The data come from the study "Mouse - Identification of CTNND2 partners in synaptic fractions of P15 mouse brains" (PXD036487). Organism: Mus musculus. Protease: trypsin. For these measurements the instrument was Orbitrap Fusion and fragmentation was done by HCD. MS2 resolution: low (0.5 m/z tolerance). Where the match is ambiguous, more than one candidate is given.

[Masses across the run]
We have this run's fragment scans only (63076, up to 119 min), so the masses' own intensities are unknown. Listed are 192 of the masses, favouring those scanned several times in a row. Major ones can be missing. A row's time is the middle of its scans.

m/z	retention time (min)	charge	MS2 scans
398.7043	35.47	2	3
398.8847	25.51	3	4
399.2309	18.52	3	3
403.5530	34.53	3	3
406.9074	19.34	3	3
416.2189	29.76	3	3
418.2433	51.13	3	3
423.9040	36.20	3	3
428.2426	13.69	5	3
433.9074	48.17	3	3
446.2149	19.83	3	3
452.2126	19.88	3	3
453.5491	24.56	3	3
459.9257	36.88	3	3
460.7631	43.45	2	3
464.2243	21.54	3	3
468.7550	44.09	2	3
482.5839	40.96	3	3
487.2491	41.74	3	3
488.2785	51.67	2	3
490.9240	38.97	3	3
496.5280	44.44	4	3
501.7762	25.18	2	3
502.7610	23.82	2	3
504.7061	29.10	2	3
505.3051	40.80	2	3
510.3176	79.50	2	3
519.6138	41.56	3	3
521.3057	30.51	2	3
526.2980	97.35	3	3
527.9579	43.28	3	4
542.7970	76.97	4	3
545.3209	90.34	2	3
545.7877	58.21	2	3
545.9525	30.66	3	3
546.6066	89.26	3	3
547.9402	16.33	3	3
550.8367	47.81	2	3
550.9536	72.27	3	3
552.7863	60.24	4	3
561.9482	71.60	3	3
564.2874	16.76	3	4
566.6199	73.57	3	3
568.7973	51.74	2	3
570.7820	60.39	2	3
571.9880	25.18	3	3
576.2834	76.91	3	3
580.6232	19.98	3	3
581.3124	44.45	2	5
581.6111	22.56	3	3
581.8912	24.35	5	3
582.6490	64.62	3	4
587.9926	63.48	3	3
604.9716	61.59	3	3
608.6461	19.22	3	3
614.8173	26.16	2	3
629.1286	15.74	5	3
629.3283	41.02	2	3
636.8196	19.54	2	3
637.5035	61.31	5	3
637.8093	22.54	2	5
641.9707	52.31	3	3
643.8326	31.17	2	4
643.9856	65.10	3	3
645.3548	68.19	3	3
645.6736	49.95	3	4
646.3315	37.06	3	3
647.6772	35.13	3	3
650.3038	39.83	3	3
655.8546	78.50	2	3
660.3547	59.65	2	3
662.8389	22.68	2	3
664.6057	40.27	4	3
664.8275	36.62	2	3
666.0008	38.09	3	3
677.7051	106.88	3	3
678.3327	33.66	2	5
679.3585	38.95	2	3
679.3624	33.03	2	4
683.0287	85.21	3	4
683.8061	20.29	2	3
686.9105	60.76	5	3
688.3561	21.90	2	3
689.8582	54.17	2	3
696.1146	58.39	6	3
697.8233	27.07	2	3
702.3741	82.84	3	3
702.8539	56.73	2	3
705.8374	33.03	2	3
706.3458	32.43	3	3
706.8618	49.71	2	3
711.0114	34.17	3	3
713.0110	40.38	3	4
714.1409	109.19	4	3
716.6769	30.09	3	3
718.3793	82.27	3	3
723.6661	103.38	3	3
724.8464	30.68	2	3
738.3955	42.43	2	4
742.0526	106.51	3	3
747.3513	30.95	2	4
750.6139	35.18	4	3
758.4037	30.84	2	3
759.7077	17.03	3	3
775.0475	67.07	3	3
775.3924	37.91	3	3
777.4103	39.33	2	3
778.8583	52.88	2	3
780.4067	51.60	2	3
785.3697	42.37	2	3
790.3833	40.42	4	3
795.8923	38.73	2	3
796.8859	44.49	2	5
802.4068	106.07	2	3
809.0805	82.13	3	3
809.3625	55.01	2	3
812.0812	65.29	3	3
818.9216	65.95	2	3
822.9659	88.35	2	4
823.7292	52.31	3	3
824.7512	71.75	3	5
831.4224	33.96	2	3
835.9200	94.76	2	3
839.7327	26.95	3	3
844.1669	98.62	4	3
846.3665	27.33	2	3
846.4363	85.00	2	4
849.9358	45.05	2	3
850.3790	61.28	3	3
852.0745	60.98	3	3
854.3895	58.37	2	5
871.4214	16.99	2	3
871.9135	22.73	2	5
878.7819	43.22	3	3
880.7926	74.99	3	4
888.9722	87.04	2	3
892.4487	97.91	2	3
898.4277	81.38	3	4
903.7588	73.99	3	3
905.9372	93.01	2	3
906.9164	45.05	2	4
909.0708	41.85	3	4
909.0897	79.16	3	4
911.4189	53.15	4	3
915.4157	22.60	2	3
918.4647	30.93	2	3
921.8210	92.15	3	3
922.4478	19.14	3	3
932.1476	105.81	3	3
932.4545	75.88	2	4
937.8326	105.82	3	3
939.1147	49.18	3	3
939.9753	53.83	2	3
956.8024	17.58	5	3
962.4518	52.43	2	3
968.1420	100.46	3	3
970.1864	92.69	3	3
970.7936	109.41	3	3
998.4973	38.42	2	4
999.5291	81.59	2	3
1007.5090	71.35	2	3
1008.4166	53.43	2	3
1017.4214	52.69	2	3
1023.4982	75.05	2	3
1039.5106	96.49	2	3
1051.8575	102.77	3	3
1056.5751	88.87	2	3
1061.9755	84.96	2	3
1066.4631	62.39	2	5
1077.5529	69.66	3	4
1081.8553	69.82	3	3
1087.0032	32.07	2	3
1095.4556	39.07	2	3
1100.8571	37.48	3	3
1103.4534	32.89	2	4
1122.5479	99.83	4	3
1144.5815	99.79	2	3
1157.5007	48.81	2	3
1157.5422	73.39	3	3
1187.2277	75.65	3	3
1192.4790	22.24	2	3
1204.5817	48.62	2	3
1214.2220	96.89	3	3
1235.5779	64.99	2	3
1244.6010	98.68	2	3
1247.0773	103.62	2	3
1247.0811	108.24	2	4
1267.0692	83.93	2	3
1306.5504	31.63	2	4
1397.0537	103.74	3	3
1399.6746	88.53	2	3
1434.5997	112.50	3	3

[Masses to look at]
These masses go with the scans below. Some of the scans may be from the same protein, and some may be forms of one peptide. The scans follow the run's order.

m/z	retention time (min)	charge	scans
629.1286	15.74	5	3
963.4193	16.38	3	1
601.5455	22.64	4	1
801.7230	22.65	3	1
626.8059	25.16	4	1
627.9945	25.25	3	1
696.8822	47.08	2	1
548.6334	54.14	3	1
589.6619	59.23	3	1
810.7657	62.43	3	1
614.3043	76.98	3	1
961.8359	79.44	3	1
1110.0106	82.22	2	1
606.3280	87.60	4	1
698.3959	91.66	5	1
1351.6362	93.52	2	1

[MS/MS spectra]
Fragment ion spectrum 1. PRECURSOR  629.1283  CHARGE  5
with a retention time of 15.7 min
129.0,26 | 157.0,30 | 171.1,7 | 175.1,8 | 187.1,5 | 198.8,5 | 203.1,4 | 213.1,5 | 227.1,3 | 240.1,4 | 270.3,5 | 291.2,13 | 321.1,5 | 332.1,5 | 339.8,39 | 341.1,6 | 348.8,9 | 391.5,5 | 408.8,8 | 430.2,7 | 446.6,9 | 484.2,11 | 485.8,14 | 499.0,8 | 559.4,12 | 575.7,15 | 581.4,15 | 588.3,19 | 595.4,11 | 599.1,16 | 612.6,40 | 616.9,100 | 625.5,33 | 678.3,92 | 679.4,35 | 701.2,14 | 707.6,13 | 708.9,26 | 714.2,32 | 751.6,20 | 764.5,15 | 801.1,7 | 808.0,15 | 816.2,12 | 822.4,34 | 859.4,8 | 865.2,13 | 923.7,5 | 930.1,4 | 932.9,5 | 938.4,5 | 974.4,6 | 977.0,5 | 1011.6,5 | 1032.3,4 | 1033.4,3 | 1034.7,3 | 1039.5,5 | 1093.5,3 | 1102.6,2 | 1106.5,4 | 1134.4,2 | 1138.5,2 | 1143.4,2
Sequences that fit:
* RTAPSRPTSTVSGQTSNHSGNKPDPPPVLR [90%]
Fragment ions:
| m/z | ion |
|---|---|
| 129.0 | a1 |
| 157.0 | y1-H2O |
| 175.1 | y1 |
| 240.1 | b2-H2O |
| 270.3 | y2-H2O |
| 291.2 | y5^2 |
| 339.8 | y6^2 |
| 484.2 | y4 |
| 581.4 | y5 |
| 595.4 | y11^2 |
| 625.5 | p-H2O^5 |
| 678.3 | y6 |
| 679.4 | y6 iso1 |
| 707.6 | y13^2 |
| 708.9 | b21^3 |
| 714.2 | b14^2 |
| 751.6 | b22^3 |
| 764.5 | b15^2 or y14^2 |
| 808.0 | y15^2 or b16^2 |
| 822.4 | b24^3 |
| 865.2 | b17^2 |
| 977.0 | b19^2 |

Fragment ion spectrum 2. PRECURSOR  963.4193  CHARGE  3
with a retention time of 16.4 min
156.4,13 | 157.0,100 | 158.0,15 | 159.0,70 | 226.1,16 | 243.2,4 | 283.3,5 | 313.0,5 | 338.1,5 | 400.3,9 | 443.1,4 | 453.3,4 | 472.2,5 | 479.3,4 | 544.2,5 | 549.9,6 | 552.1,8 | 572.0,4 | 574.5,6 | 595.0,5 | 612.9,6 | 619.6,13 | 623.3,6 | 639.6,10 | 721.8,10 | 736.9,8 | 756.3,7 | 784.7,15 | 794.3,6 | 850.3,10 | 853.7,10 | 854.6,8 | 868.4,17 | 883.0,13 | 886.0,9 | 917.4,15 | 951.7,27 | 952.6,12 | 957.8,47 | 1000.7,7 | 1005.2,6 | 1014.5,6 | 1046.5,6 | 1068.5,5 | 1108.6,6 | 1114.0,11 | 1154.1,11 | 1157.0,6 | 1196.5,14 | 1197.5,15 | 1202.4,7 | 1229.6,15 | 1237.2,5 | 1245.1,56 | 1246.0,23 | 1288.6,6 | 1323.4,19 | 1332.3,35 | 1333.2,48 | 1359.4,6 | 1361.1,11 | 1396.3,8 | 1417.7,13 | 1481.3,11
Sequences that fit:
* PQSSPSAAATASDMDKNSGSNSSSASSGSSK [90%]
Fragment ions:
| m/z | ion |
|---|---|
| 157.0 | b3^2 |
| 226.1 | b2 |
| 313.0 | b3 |
| 400.3 | b4 |
| 479.3 | b5-H2O |
| 552.1 | y6 |
| 572.0 | y13^2 |
| 623.3 | y7 |
| 721.8 | y23^3 |
| 957.8 | p-H2O^3 |
| 1068.5 | y12-NH3 |
| 1108.6 | y24-H2O^2 |
| 1196.5 | y26^2 |
| 1229.6 | y14 |
| 1245.1 | y27^2 |
| 1288.6 | y28^2 |
| 1332.3 | y29^2 |
| 1396.3 | y30^2 |
| 1417.7 | b15 |

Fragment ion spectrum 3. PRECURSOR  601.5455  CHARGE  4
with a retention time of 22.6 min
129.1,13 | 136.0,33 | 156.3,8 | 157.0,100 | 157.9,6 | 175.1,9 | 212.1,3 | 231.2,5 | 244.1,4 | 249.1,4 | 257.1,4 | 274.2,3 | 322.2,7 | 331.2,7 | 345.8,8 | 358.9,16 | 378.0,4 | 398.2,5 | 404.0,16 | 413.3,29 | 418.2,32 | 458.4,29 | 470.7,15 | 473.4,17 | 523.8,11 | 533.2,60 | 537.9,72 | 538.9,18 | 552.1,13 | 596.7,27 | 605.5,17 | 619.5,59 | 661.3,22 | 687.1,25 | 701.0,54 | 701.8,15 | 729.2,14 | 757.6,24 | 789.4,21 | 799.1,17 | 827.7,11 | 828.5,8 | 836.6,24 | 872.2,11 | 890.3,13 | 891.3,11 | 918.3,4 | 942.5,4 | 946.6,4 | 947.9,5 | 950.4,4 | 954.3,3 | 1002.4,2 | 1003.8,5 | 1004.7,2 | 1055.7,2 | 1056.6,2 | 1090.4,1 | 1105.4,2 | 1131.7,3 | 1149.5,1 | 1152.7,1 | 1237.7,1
Sequences that fit:
* RMTSHPVHQYYLTGAQDGSVR [99%]
Fragment ions:
| m/z | ion |
|---|---|
| 129.1 | a1 |
| 136.0 | Y immonium |
| 157.0 | y1-H2O |
| 175.1 | y1 |
| 257.1 | y2-NH3 |
| 274.2 | y2 |
| 331.2 | y6^2 |
| 413.3 | b10^3 |
| 418.2 | y4 |
| 533.2 | y5 |
| 537.9 | b9^2 |
| 619.5 | b10^2 |
| 661.3 | y6 |
| 701.0 | b11^2 |
| 729.2 | y13^2 |
| 757.6 | b12^2 |
| 789.4 | y8 |
| 799.1 | b13-H2O^2 |
| 836.6 | b14^2 |
| 872.2 | b15^2 |
| 890.3 | y9 |
| 946.6 | b8 |
| 1237.7 | b10 |

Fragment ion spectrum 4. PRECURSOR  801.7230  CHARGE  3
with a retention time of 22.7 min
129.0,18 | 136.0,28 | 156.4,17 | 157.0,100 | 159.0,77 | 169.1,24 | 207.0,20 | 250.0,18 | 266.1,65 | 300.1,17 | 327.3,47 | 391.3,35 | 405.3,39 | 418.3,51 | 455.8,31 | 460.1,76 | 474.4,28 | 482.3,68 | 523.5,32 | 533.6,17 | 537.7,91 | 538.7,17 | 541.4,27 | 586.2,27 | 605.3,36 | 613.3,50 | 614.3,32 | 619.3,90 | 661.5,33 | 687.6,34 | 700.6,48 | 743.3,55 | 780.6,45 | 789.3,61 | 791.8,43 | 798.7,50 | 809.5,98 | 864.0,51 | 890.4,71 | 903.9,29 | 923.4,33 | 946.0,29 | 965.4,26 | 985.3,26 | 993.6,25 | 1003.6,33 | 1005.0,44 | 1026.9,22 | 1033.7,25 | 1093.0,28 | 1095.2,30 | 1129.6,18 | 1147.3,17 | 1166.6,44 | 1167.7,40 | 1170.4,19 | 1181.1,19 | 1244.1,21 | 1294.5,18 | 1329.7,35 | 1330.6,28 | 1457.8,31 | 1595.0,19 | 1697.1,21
Same neutral mass as scan 3, at another charge and at about the same time. Recurring here: scan 3's b9^2, b10^2, y4, y6, y8 and y9.
Sequences that fit:
* RMTSHPVHQYYLTGAQDGSVR [99%]
Fragment ions:
| m/z | ion |
|---|---|
| 136.0 | Y immonium |
| 157.0 | y1-H2O |
| 405.3 | b7^2 |
| 418.3 | y4 |
| 537.7 | b9^2 |
| 613.3 | b5 |
| 619.3 | b10^2 |
| 661.5 | y6 |
| 789.3 | y8 |
| 809.5 | b7 |
| 890.4 | y9 |
| 993.6 | b17^2 |
| 1003.6 | y10 |
| 1166.6 | y11 |
| 1167.7 | y11 iso1 |
| 1329.7 | y12 |
| 1330.6 | y12 iso1 |
| 1457.8 | y13 |

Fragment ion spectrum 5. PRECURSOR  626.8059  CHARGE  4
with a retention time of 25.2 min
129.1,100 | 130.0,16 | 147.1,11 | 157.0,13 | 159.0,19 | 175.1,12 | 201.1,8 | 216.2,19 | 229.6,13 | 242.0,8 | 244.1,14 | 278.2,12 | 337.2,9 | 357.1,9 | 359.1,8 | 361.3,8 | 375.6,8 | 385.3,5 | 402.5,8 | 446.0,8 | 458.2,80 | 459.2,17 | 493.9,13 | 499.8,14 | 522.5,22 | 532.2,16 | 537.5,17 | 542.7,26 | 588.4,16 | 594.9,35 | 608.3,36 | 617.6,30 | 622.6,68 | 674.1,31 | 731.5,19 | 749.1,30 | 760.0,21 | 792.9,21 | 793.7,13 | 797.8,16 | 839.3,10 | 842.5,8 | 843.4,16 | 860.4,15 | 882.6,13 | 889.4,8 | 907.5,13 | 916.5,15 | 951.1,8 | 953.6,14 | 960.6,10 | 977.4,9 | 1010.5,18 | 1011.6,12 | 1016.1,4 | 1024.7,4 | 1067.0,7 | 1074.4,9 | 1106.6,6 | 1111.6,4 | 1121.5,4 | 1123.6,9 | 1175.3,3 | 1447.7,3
Sequences that fit:
* KDQLDSVSGRMEN[+0.9840]GPSESKPVSR [95%]
Fragment ions:
| m/z | ion |
|---|---|
| 175.1 | y1 |
| 216.2 | a2 |
| 229.6 | y4^2 |
| 244.1 | b2 |
| 337.2 | y6^2 |
| 361.3 | y3 |
| 458.2 | y4 |
| 459.2 | y4 iso1 |
| 493.9 | y9^2 |
| 522.5 | y10^2 |
| 622.6 | p-H2O^4 |
| 674.1 | b12^2 or y19^3 |
| 731.5 | b13^2 |
| 760.0 | b14^2 |
| 792.9 | y22^3 |
| 889.4 | y8 |
| 907.5 | b17-H2O^2 |
| 916.5 | b17^2 |
| 951.1 | b18-H2O^2 |
| 1010.5 | y19^2 |
| 1067.0 | y20^2 |

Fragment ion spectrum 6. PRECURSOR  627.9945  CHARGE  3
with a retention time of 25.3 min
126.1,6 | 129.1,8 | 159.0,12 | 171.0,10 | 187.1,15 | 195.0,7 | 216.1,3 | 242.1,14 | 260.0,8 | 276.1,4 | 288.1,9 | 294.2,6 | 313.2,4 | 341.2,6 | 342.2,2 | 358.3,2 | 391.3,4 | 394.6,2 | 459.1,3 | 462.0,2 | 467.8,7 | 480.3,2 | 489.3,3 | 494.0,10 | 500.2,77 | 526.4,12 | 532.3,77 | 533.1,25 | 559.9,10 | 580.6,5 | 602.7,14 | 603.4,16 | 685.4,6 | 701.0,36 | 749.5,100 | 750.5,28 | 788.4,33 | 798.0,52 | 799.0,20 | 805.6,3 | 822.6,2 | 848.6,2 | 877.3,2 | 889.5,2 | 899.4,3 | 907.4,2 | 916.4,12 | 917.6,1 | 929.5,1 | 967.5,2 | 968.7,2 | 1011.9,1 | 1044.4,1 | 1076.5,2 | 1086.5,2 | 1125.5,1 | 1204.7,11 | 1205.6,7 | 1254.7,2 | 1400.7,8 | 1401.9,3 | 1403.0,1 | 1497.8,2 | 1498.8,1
Sequences that fit:
* DATPPPVPAERPSYKEK [90%]
Fragment ions:
| m/z | ion |
|---|---|
| 129.1 | y1-H2O |
| 159.0 | a2 |
| 187.1 | b2 |
| 260.0 | a3 |
| 276.1 | y2 |
| 288.1 | b3 |
| 467.8 | y12^3 |
| 500.2 | y13^3 |
| 526.4 | y14-H2O^3 |
| 532.3 | y14^3 |
| 602.7 | y10^2 |
| 701.0 | y12^2 |
| 749.5 | y13^2 |
| 798.0 | y14^2 |
| 848.6 | y15^2 |
| 907.4 | y7 |
| 1204.7 | y10 |
| 1205.6 | y10 iso1 |
| 1400.7 | y12 |
| 1401.9 | y12 iso1 |
| 1497.8 | y13 |
| 1498.8 | y13 iso1 |

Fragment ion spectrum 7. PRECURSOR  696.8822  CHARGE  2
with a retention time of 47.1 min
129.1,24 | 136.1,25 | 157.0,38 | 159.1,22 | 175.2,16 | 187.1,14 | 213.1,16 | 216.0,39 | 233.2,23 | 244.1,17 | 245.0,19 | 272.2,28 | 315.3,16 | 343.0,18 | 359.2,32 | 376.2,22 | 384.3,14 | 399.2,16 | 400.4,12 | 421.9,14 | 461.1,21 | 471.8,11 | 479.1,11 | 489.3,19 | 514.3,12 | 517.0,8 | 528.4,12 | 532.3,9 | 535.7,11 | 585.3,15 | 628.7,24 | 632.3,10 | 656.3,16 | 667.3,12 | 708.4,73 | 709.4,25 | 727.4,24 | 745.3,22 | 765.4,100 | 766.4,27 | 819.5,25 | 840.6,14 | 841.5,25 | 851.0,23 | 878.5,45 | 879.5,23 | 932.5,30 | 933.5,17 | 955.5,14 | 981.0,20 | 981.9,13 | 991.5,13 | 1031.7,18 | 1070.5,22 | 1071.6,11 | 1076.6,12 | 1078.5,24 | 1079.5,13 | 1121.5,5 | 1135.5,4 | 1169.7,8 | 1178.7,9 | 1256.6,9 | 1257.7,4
Sequences that fit:
* SQVSLLGPPPGGGAR [99%]
Fragment ions:
| m/z | ion |
|---|---|
| 157.0 | y1-H2O |
| 175.2 | y1 |
| 216.0 | b2 |
| 315.3 | b3 |
| 384.3 | b4-H2O |
| 399.2 | y5-H2O |
| 514.3 | y6 |
| 667.3 | b7-H2O |
| 708.4 | y8 |
| 709.4 | y8 iso1 |
| 765.4 | y9 |
| 766.4 | y9 iso1 |
| 878.5 | y10 |
| 991.5 | y11 |
| 1078.5 | y12 |
| 1079.5 | y12 iso1 |

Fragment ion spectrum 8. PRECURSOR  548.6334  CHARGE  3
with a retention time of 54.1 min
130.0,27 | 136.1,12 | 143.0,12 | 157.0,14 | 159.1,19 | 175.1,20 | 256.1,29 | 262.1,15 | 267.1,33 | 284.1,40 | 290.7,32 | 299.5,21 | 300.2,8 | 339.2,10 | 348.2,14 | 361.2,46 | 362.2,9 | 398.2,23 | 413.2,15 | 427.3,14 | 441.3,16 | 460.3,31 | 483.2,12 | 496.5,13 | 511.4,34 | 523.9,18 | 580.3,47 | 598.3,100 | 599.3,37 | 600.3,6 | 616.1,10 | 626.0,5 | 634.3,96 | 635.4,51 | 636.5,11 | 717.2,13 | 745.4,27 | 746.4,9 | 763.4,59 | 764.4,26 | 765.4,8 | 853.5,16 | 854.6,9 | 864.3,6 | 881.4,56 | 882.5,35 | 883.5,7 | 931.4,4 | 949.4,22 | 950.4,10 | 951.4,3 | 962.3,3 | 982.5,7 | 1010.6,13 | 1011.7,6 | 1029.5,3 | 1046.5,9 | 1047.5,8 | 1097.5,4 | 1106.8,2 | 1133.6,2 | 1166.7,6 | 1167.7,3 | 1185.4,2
Sequences that fit:
* RLQLSPWESSVVSR [99%]
Fragment ions:
| m/z | ion |
|---|---|
| 157.0 | y1-H2O |
| 159.1 | W immonium |
| 175.1 | y1 |
| 256.1 | b4^2 |
| 262.1 | y2 |
| 300.2 | b5^2 |
| 348.2 | b6^2 |
| 361.2 | y3 |
| 362.2 | y3 iso1 |
| 398.2 | b3 |
| 441.3 | b7^2 |
| 460.3 | y4 |
| 511.4 | b4 |
| 523.9 | y9^2 |
| 580.3 | b5-H2O |
| 598.3 | b5 |
| 599.3 | b5 iso1 |
| 634.3 | y6 |
| 635.4 | y6 iso1 |
| 763.4 | y7 |
| 764.4 | y7 iso1 |
| 881.4 | b7 |
| 882.5 | b7 iso1 |
| 931.4 | y8-H2O |
| 949.4 | y8 |
| 950.4 | y8 iso1 |
| 982.5 | a8 |
| 1010.6 | b8 |
| 1011.7 | b8 iso1 |
| 1029.5 | y9-NH3 |
| 1046.5 | y9 |
| 1097.5 | b9 |
| 1133.6 | y10 |
| 1166.7 | b10-H2O |
| 1167.7 | b10-H2O iso1 |

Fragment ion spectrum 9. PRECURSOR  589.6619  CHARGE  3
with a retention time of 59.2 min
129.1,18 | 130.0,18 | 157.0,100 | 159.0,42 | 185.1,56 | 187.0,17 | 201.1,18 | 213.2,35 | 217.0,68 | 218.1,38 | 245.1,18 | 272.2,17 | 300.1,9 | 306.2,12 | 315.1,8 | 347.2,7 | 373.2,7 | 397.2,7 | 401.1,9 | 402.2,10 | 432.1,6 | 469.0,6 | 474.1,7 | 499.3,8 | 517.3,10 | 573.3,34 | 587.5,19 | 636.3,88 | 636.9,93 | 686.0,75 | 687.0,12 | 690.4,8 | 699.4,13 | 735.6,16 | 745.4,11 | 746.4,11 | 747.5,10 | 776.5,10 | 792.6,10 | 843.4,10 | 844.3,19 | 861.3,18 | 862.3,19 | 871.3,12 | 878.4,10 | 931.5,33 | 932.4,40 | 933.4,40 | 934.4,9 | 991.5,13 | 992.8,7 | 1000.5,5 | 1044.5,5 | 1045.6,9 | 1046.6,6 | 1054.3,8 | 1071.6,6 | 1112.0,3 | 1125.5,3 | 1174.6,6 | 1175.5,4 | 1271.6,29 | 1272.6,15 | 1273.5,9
Sequences that fit:
* ALIVVPCAEGKIPEEAK [99%]
Fragment ions:
| m/z | ion |
|---|---|
| 129.1 | y1-H2O |
| 157.0 | a2 |
| 185.1 | b2 |
| 201.1 | y2-NH3 |
| 218.1 | y2 |
| 347.2 | y3 |
| 397.2 | b4 |
| 573.3 | y5 |
| 636.3 | y12^2 |
| 686.0 | y13^2 |
| 735.6 | y14^2 |
| 1000.5 | y9 |
| 1071.6 | y10 |
| 1174.6 | y11 |
| 1175.5 | y11 iso1 |
| 1271.6 | y12 |
| 1272.6 | y12 iso1 |

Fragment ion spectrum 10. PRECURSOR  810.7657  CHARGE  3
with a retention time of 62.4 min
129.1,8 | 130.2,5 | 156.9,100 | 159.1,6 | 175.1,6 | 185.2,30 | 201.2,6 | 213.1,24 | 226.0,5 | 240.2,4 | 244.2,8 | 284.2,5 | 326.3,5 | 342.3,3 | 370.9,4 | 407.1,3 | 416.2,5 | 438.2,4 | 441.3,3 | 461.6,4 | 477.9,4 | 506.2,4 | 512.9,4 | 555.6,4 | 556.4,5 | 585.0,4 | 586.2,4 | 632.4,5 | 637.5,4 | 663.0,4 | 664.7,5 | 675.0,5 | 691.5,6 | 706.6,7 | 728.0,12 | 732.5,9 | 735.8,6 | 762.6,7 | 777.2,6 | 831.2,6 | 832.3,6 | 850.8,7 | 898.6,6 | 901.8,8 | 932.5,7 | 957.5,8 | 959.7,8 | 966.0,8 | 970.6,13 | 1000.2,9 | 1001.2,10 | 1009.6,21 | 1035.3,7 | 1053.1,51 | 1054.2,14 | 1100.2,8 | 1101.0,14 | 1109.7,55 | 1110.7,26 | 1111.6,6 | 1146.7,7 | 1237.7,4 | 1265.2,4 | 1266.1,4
Sequences that fit:
* VLLSSTESREGLAQQVQQSLEK [90%]
Fragment ions:
| m/z | ion |
|---|---|
| 129.1 | y1-H2O |
| 185.2 | a2 |
| 213.1 | b2 |
| 326.3 | b3 |
| 732.5 | y6 |
| 959.7 | y8 |
| 966.0 | y17^2 |
| 1009.6 | y18^2 |
| 1053.1 | y19^2 |
| 1101.0 | y20-H2O^2 or y20-NH3^2 |
| 1109.7 | y20^2 |

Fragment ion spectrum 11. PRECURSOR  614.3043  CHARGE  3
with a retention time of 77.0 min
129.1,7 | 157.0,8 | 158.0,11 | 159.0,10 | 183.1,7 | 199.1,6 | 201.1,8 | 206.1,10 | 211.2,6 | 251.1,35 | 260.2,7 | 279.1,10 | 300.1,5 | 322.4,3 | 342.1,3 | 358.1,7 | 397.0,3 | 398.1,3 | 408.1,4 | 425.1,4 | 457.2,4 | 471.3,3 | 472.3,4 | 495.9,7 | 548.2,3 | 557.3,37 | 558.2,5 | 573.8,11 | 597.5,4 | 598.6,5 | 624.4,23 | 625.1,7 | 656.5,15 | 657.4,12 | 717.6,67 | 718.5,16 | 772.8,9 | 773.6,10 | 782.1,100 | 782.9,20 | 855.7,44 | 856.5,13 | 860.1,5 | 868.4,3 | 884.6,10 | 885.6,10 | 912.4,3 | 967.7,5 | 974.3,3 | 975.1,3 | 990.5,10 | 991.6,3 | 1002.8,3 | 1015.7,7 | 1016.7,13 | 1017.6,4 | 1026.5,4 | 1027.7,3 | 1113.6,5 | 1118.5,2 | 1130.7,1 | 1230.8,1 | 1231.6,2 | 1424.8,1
Sequences that fit:
* MFEWTRPQQLVCFR [99%]
Fragment ions:
| m/z | ion |
|---|---|
| 158.0 | y1-NH3 |
| 251.1 | a2 |
| 279.1 | b2 |
| 322.4 | y2 |
| 425.1 | y3 |
| 495.9 | y8^2 |
| 573.8 | y9^2 |
| 624.4 | y10^2 |
| 717.6 | y11^2 |
| 772.8 | y12-H2O^2 |
| 782.1 | y12^2 |
| 855.7 | y13^2 |
| 990.5 | y8 |
| 991.6 | y8 iso1 |

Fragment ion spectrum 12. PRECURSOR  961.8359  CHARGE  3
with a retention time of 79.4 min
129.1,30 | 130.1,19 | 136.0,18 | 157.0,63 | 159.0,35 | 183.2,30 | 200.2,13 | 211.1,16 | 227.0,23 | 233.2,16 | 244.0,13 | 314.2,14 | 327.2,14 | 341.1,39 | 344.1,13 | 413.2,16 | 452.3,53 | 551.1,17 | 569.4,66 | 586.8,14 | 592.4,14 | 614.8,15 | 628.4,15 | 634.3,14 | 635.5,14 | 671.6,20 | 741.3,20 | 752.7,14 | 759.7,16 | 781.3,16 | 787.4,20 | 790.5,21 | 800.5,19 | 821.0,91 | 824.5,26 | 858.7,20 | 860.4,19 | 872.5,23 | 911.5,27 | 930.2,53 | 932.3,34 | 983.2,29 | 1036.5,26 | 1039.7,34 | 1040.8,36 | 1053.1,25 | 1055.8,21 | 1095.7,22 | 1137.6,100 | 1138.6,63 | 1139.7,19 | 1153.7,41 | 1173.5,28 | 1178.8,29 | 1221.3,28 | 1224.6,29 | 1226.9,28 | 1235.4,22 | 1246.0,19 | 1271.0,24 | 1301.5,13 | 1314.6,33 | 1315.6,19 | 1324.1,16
Sequences that fit:
* ASGQSFEVILKSPSDLSPESPVLSSPPK [99%]
Fragment ions:
| m/z | ion |
|---|---|
| 129.1 | y1-H2O |
| 159.0 | b2 |
| 244.0 | y2 |
| 327.2 | b4-NH3 |
| 341.1 | y3 |
| 344.1 | b4 |
| 413.2 | b5-H2O or y8^2 |
| 569.4 | y11^2 |
| 628.4 | y6 |
| 824.5 | y8 |
| 911.5 | y9 |
| 983.2 | y19^2 |
| 1039.7 | y20^2 |
| 1137.6 | y11 |
| 1138.6 | y11 iso1 |
| 1153.7 | y22^2 |
| 1224.6 | y12 |
| 1271.0 | y24^2 |

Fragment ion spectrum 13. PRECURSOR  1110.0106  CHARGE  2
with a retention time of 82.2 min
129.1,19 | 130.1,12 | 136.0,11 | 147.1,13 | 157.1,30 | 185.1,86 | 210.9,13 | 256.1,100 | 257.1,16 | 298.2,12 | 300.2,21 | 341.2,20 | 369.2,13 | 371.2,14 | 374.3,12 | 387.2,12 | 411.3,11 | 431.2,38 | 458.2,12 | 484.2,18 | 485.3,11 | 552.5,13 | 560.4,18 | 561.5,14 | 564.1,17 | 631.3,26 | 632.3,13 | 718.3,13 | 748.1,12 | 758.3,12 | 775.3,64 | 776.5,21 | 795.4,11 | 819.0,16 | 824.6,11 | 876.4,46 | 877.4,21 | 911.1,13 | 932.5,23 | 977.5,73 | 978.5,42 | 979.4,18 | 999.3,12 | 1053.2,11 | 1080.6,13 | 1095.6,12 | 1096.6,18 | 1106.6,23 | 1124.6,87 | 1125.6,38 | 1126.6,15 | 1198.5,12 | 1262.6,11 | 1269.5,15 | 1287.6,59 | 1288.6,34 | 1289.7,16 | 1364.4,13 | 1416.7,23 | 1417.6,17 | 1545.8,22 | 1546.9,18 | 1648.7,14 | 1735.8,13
Sequences that fit:
* ALALDSCEEYFTTGSAEGNIK [99%]
Fragment ions:
| m/z | ion |
|---|---|
| 129.1 | y1-H2O |
| 136.0 | Y immonium |
| 147.1 | y1 |
| 157.1 | a2 |
| 185.1 | b2 |
| 256.1 | b3 |
| 341.2 | a4 |
| 369.2 | b4 |
| 374.3 | y3 |
| 431.2 | y4 |
| 484.2 | b5 |
| 560.4 | y5 |
| 631.3 | y6 |
| 632.3 | y6 iso1 |
| 718.3 | y7 |
| 758.3 | y8-NH3 |
| 775.3 | y8 |
| 776.5 | y8 iso1 |
| 876.4 | y9 |
| 877.4 | y9 iso1 |
| 932.5 | b9 |
| 977.5 | y10 |
| 978.5 | y10 iso1 |
| 1106.6 | y11-H2O |
| 1124.6 | y11 |
| 1125.6 | y11 iso1 |
| 1287.6 | y12 |
| 1288.6 | y12 iso1 |
| 1416.7 | y13 |
| 1417.6 | y13 iso1 |
| 1545.8 | y14 |
| 1546.9 | y14 iso1 |
| 1648.7 | y15 |
| 1735.8 | y16 |

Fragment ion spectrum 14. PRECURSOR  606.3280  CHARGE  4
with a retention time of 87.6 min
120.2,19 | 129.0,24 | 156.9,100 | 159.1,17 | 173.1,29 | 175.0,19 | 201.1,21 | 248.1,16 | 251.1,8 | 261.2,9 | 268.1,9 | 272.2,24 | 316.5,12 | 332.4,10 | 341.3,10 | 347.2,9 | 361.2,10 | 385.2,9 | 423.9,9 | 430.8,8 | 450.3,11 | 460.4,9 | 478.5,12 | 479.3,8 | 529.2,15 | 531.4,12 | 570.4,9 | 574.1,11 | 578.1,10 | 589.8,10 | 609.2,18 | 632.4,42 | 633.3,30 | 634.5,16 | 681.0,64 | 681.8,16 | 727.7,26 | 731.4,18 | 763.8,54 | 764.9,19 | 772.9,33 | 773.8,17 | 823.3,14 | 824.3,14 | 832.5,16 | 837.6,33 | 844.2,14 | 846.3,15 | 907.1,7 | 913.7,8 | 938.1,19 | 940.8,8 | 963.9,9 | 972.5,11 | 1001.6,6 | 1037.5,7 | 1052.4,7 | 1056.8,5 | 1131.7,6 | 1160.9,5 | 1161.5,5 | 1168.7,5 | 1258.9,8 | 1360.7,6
Sequences that fit:
* GLVAHMPLFAHADPSFVTAVLTK [98%]
Fragment ions:
| m/z | ion |
|---|---|
| 120.2 | F immonium |
| 129.0 | y1-H2O |
| 248.1 | y2 |
| 341.3 | b4 |
| 361.2 | y3 |
| 450.3 | a5 |
| 460.4 | y4 |
| 531.4 | y5 |
| 609.2 | b6 |
| 632.4 | y6 |
| 681.0 | b13^2 |
| 731.4 | y7 |
| 763.8 | b15-H2O^2 |
| 772.9 | b15^2 |
| 837.6 | b16-H2O^2 |
| 846.3 | b16^2 |
| 1037.5 | b10 |
| 1360.7 | b13 |

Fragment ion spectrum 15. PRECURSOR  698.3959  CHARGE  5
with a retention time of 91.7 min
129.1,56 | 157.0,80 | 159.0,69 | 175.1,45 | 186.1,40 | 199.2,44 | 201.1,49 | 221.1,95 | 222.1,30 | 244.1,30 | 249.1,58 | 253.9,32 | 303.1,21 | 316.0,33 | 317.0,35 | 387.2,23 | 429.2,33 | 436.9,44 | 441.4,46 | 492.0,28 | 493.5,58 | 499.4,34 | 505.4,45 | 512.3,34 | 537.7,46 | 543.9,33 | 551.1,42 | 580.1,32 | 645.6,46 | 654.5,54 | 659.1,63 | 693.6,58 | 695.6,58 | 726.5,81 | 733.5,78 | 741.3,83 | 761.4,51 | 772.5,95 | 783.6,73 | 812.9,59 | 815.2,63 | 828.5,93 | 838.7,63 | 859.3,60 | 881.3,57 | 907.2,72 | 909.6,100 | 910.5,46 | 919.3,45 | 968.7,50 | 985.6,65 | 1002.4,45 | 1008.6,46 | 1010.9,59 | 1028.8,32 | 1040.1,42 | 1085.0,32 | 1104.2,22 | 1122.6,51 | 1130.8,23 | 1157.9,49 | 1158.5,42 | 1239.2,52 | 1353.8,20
Sequences that fit:
* LSGKPVLWEPLVHAPLQAAAVTSNVAIALTHQR [99%]
Fragment ions:
| m/z | ion |
|---|---|
| 175.1 | y1 |
| 303.1 | y2 |
| 441.4 | b8^2 |
| 654.5 | y5 |
| 695.6 | b7 |
| 838.7 | y7 |
| 909.6 | y8 |
| 910.5 | y8 iso1 |
| 1008.6 | y9 |
| 1040.1 | b20^2 |

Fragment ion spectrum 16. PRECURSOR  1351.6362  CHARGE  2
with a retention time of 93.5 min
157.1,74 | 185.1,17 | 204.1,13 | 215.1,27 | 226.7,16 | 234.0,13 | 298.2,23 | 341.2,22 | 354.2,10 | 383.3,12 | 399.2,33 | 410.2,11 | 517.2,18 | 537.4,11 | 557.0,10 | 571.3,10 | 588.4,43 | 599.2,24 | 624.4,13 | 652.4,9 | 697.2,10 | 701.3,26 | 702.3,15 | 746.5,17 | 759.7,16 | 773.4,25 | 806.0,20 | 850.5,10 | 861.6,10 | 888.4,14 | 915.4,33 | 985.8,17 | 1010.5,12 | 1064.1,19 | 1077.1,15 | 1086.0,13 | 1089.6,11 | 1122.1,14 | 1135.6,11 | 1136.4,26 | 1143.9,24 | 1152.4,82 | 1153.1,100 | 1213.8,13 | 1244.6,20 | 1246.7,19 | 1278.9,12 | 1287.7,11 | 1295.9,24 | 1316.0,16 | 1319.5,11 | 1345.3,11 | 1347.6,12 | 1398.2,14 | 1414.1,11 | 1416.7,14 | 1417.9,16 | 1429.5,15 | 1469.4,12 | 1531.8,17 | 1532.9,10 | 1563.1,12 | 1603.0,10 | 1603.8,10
Sequences that fit:
* ALLTPQDEECADGDTEVDVIAEQLK [99%]
Fragment ions:
| m/z | ion |
|---|---|
| 157.1 | a2 |
| 185.1 | b2 |
| 298.2 | b3 |
| 399.2 | b4 |
| 517.2 | y4 |
| 571.3 | y5-NH3 |
| 588.4 | y5 |
| 624.4 | b6 |
| 701.3 | y6 |
| 702.3 | y6 iso1 |
| 850.5 | b8-H2O |
| 915.4 | y8 |
| 1152.4 | y21^2 |
| 1244.6 | y11 |
| 1316.0 | y24^2 |
| 1416.7 | y13 |
| 1531.8 | y14 |
| 1532.9 | y14 iso1 |
| 1603.0 | y15 |

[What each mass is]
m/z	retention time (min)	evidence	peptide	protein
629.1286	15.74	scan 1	RTAPSRPTSTVSGQTSNHSGNKPDPPPVLR	Map7
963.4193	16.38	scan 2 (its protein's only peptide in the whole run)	PQSSPSAAATASDMDKNSGSNSSSASSGSSK	Rnf10 (rests on one peptide)
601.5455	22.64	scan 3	RMTSHPVHQYYLTGAQDGSVR	Dmxl2
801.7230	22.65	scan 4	RMTSHPVHQYYLTGAQDGSVR	Dmxl2
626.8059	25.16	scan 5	KDQLDSVSGRMEN[+0.9840]GPSESKPVSR	Dmxl2
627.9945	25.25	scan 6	DATPPPVPAERPSYKEK	Dmxl2
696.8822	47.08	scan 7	SQVSLLGPPPGGGAR	Hcn3
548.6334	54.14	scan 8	RLQLSPWESSVVSR	Map7
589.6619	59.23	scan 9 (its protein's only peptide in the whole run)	ALIVVPCAEGKIPEEAK	Srek1 (rests on one peptide)
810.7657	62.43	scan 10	VLLSSTESREGLAQQVQQSLEK	Ppp1r21
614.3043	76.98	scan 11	MFEWTRPQQLVCFR	Dmxl2
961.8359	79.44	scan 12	ASGQSFEVILKSPSDLSPESPVLSSPPK	Stmn3
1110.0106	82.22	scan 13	ALALDSCEEYFTTGSAEGNIK	Dmxl2
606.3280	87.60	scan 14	GLVAHMPLFAHADPSFVTAVLTK	Hcn3
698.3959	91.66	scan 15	LSGKPVLWEPLVHAPLQAAAVTSNVAIALTHQR	Hcn3
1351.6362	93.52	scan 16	ALLTPQDEECADGDTEVDVIAEQLK	Dmxl2

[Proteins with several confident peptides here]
- Scans 1 and 8: 2 peptides of Ensconsin (Map7, O88735). These scans cover residues 33-62 and 215-228 of its 730 residues.
- Scans 3, 4, 5, 6, 11, 13 and 16: 6 peptides of DmX-like protein 2 (Dmxl2, Q8BPN8). These scans cover residues 1920-1942, 2014-2038, 2427-2443, 2764-2798 and 2943-2963 of its 3032 residues.
- Scans 7, 14 and 15: 3 peptides of Potassium/sodium hyperpolarization-activated cyclic nucleotide-gated channel 3 (Hcn3, O88705). These scans cover residues 420-442, 595-627 and 694-708 of its 779 residues.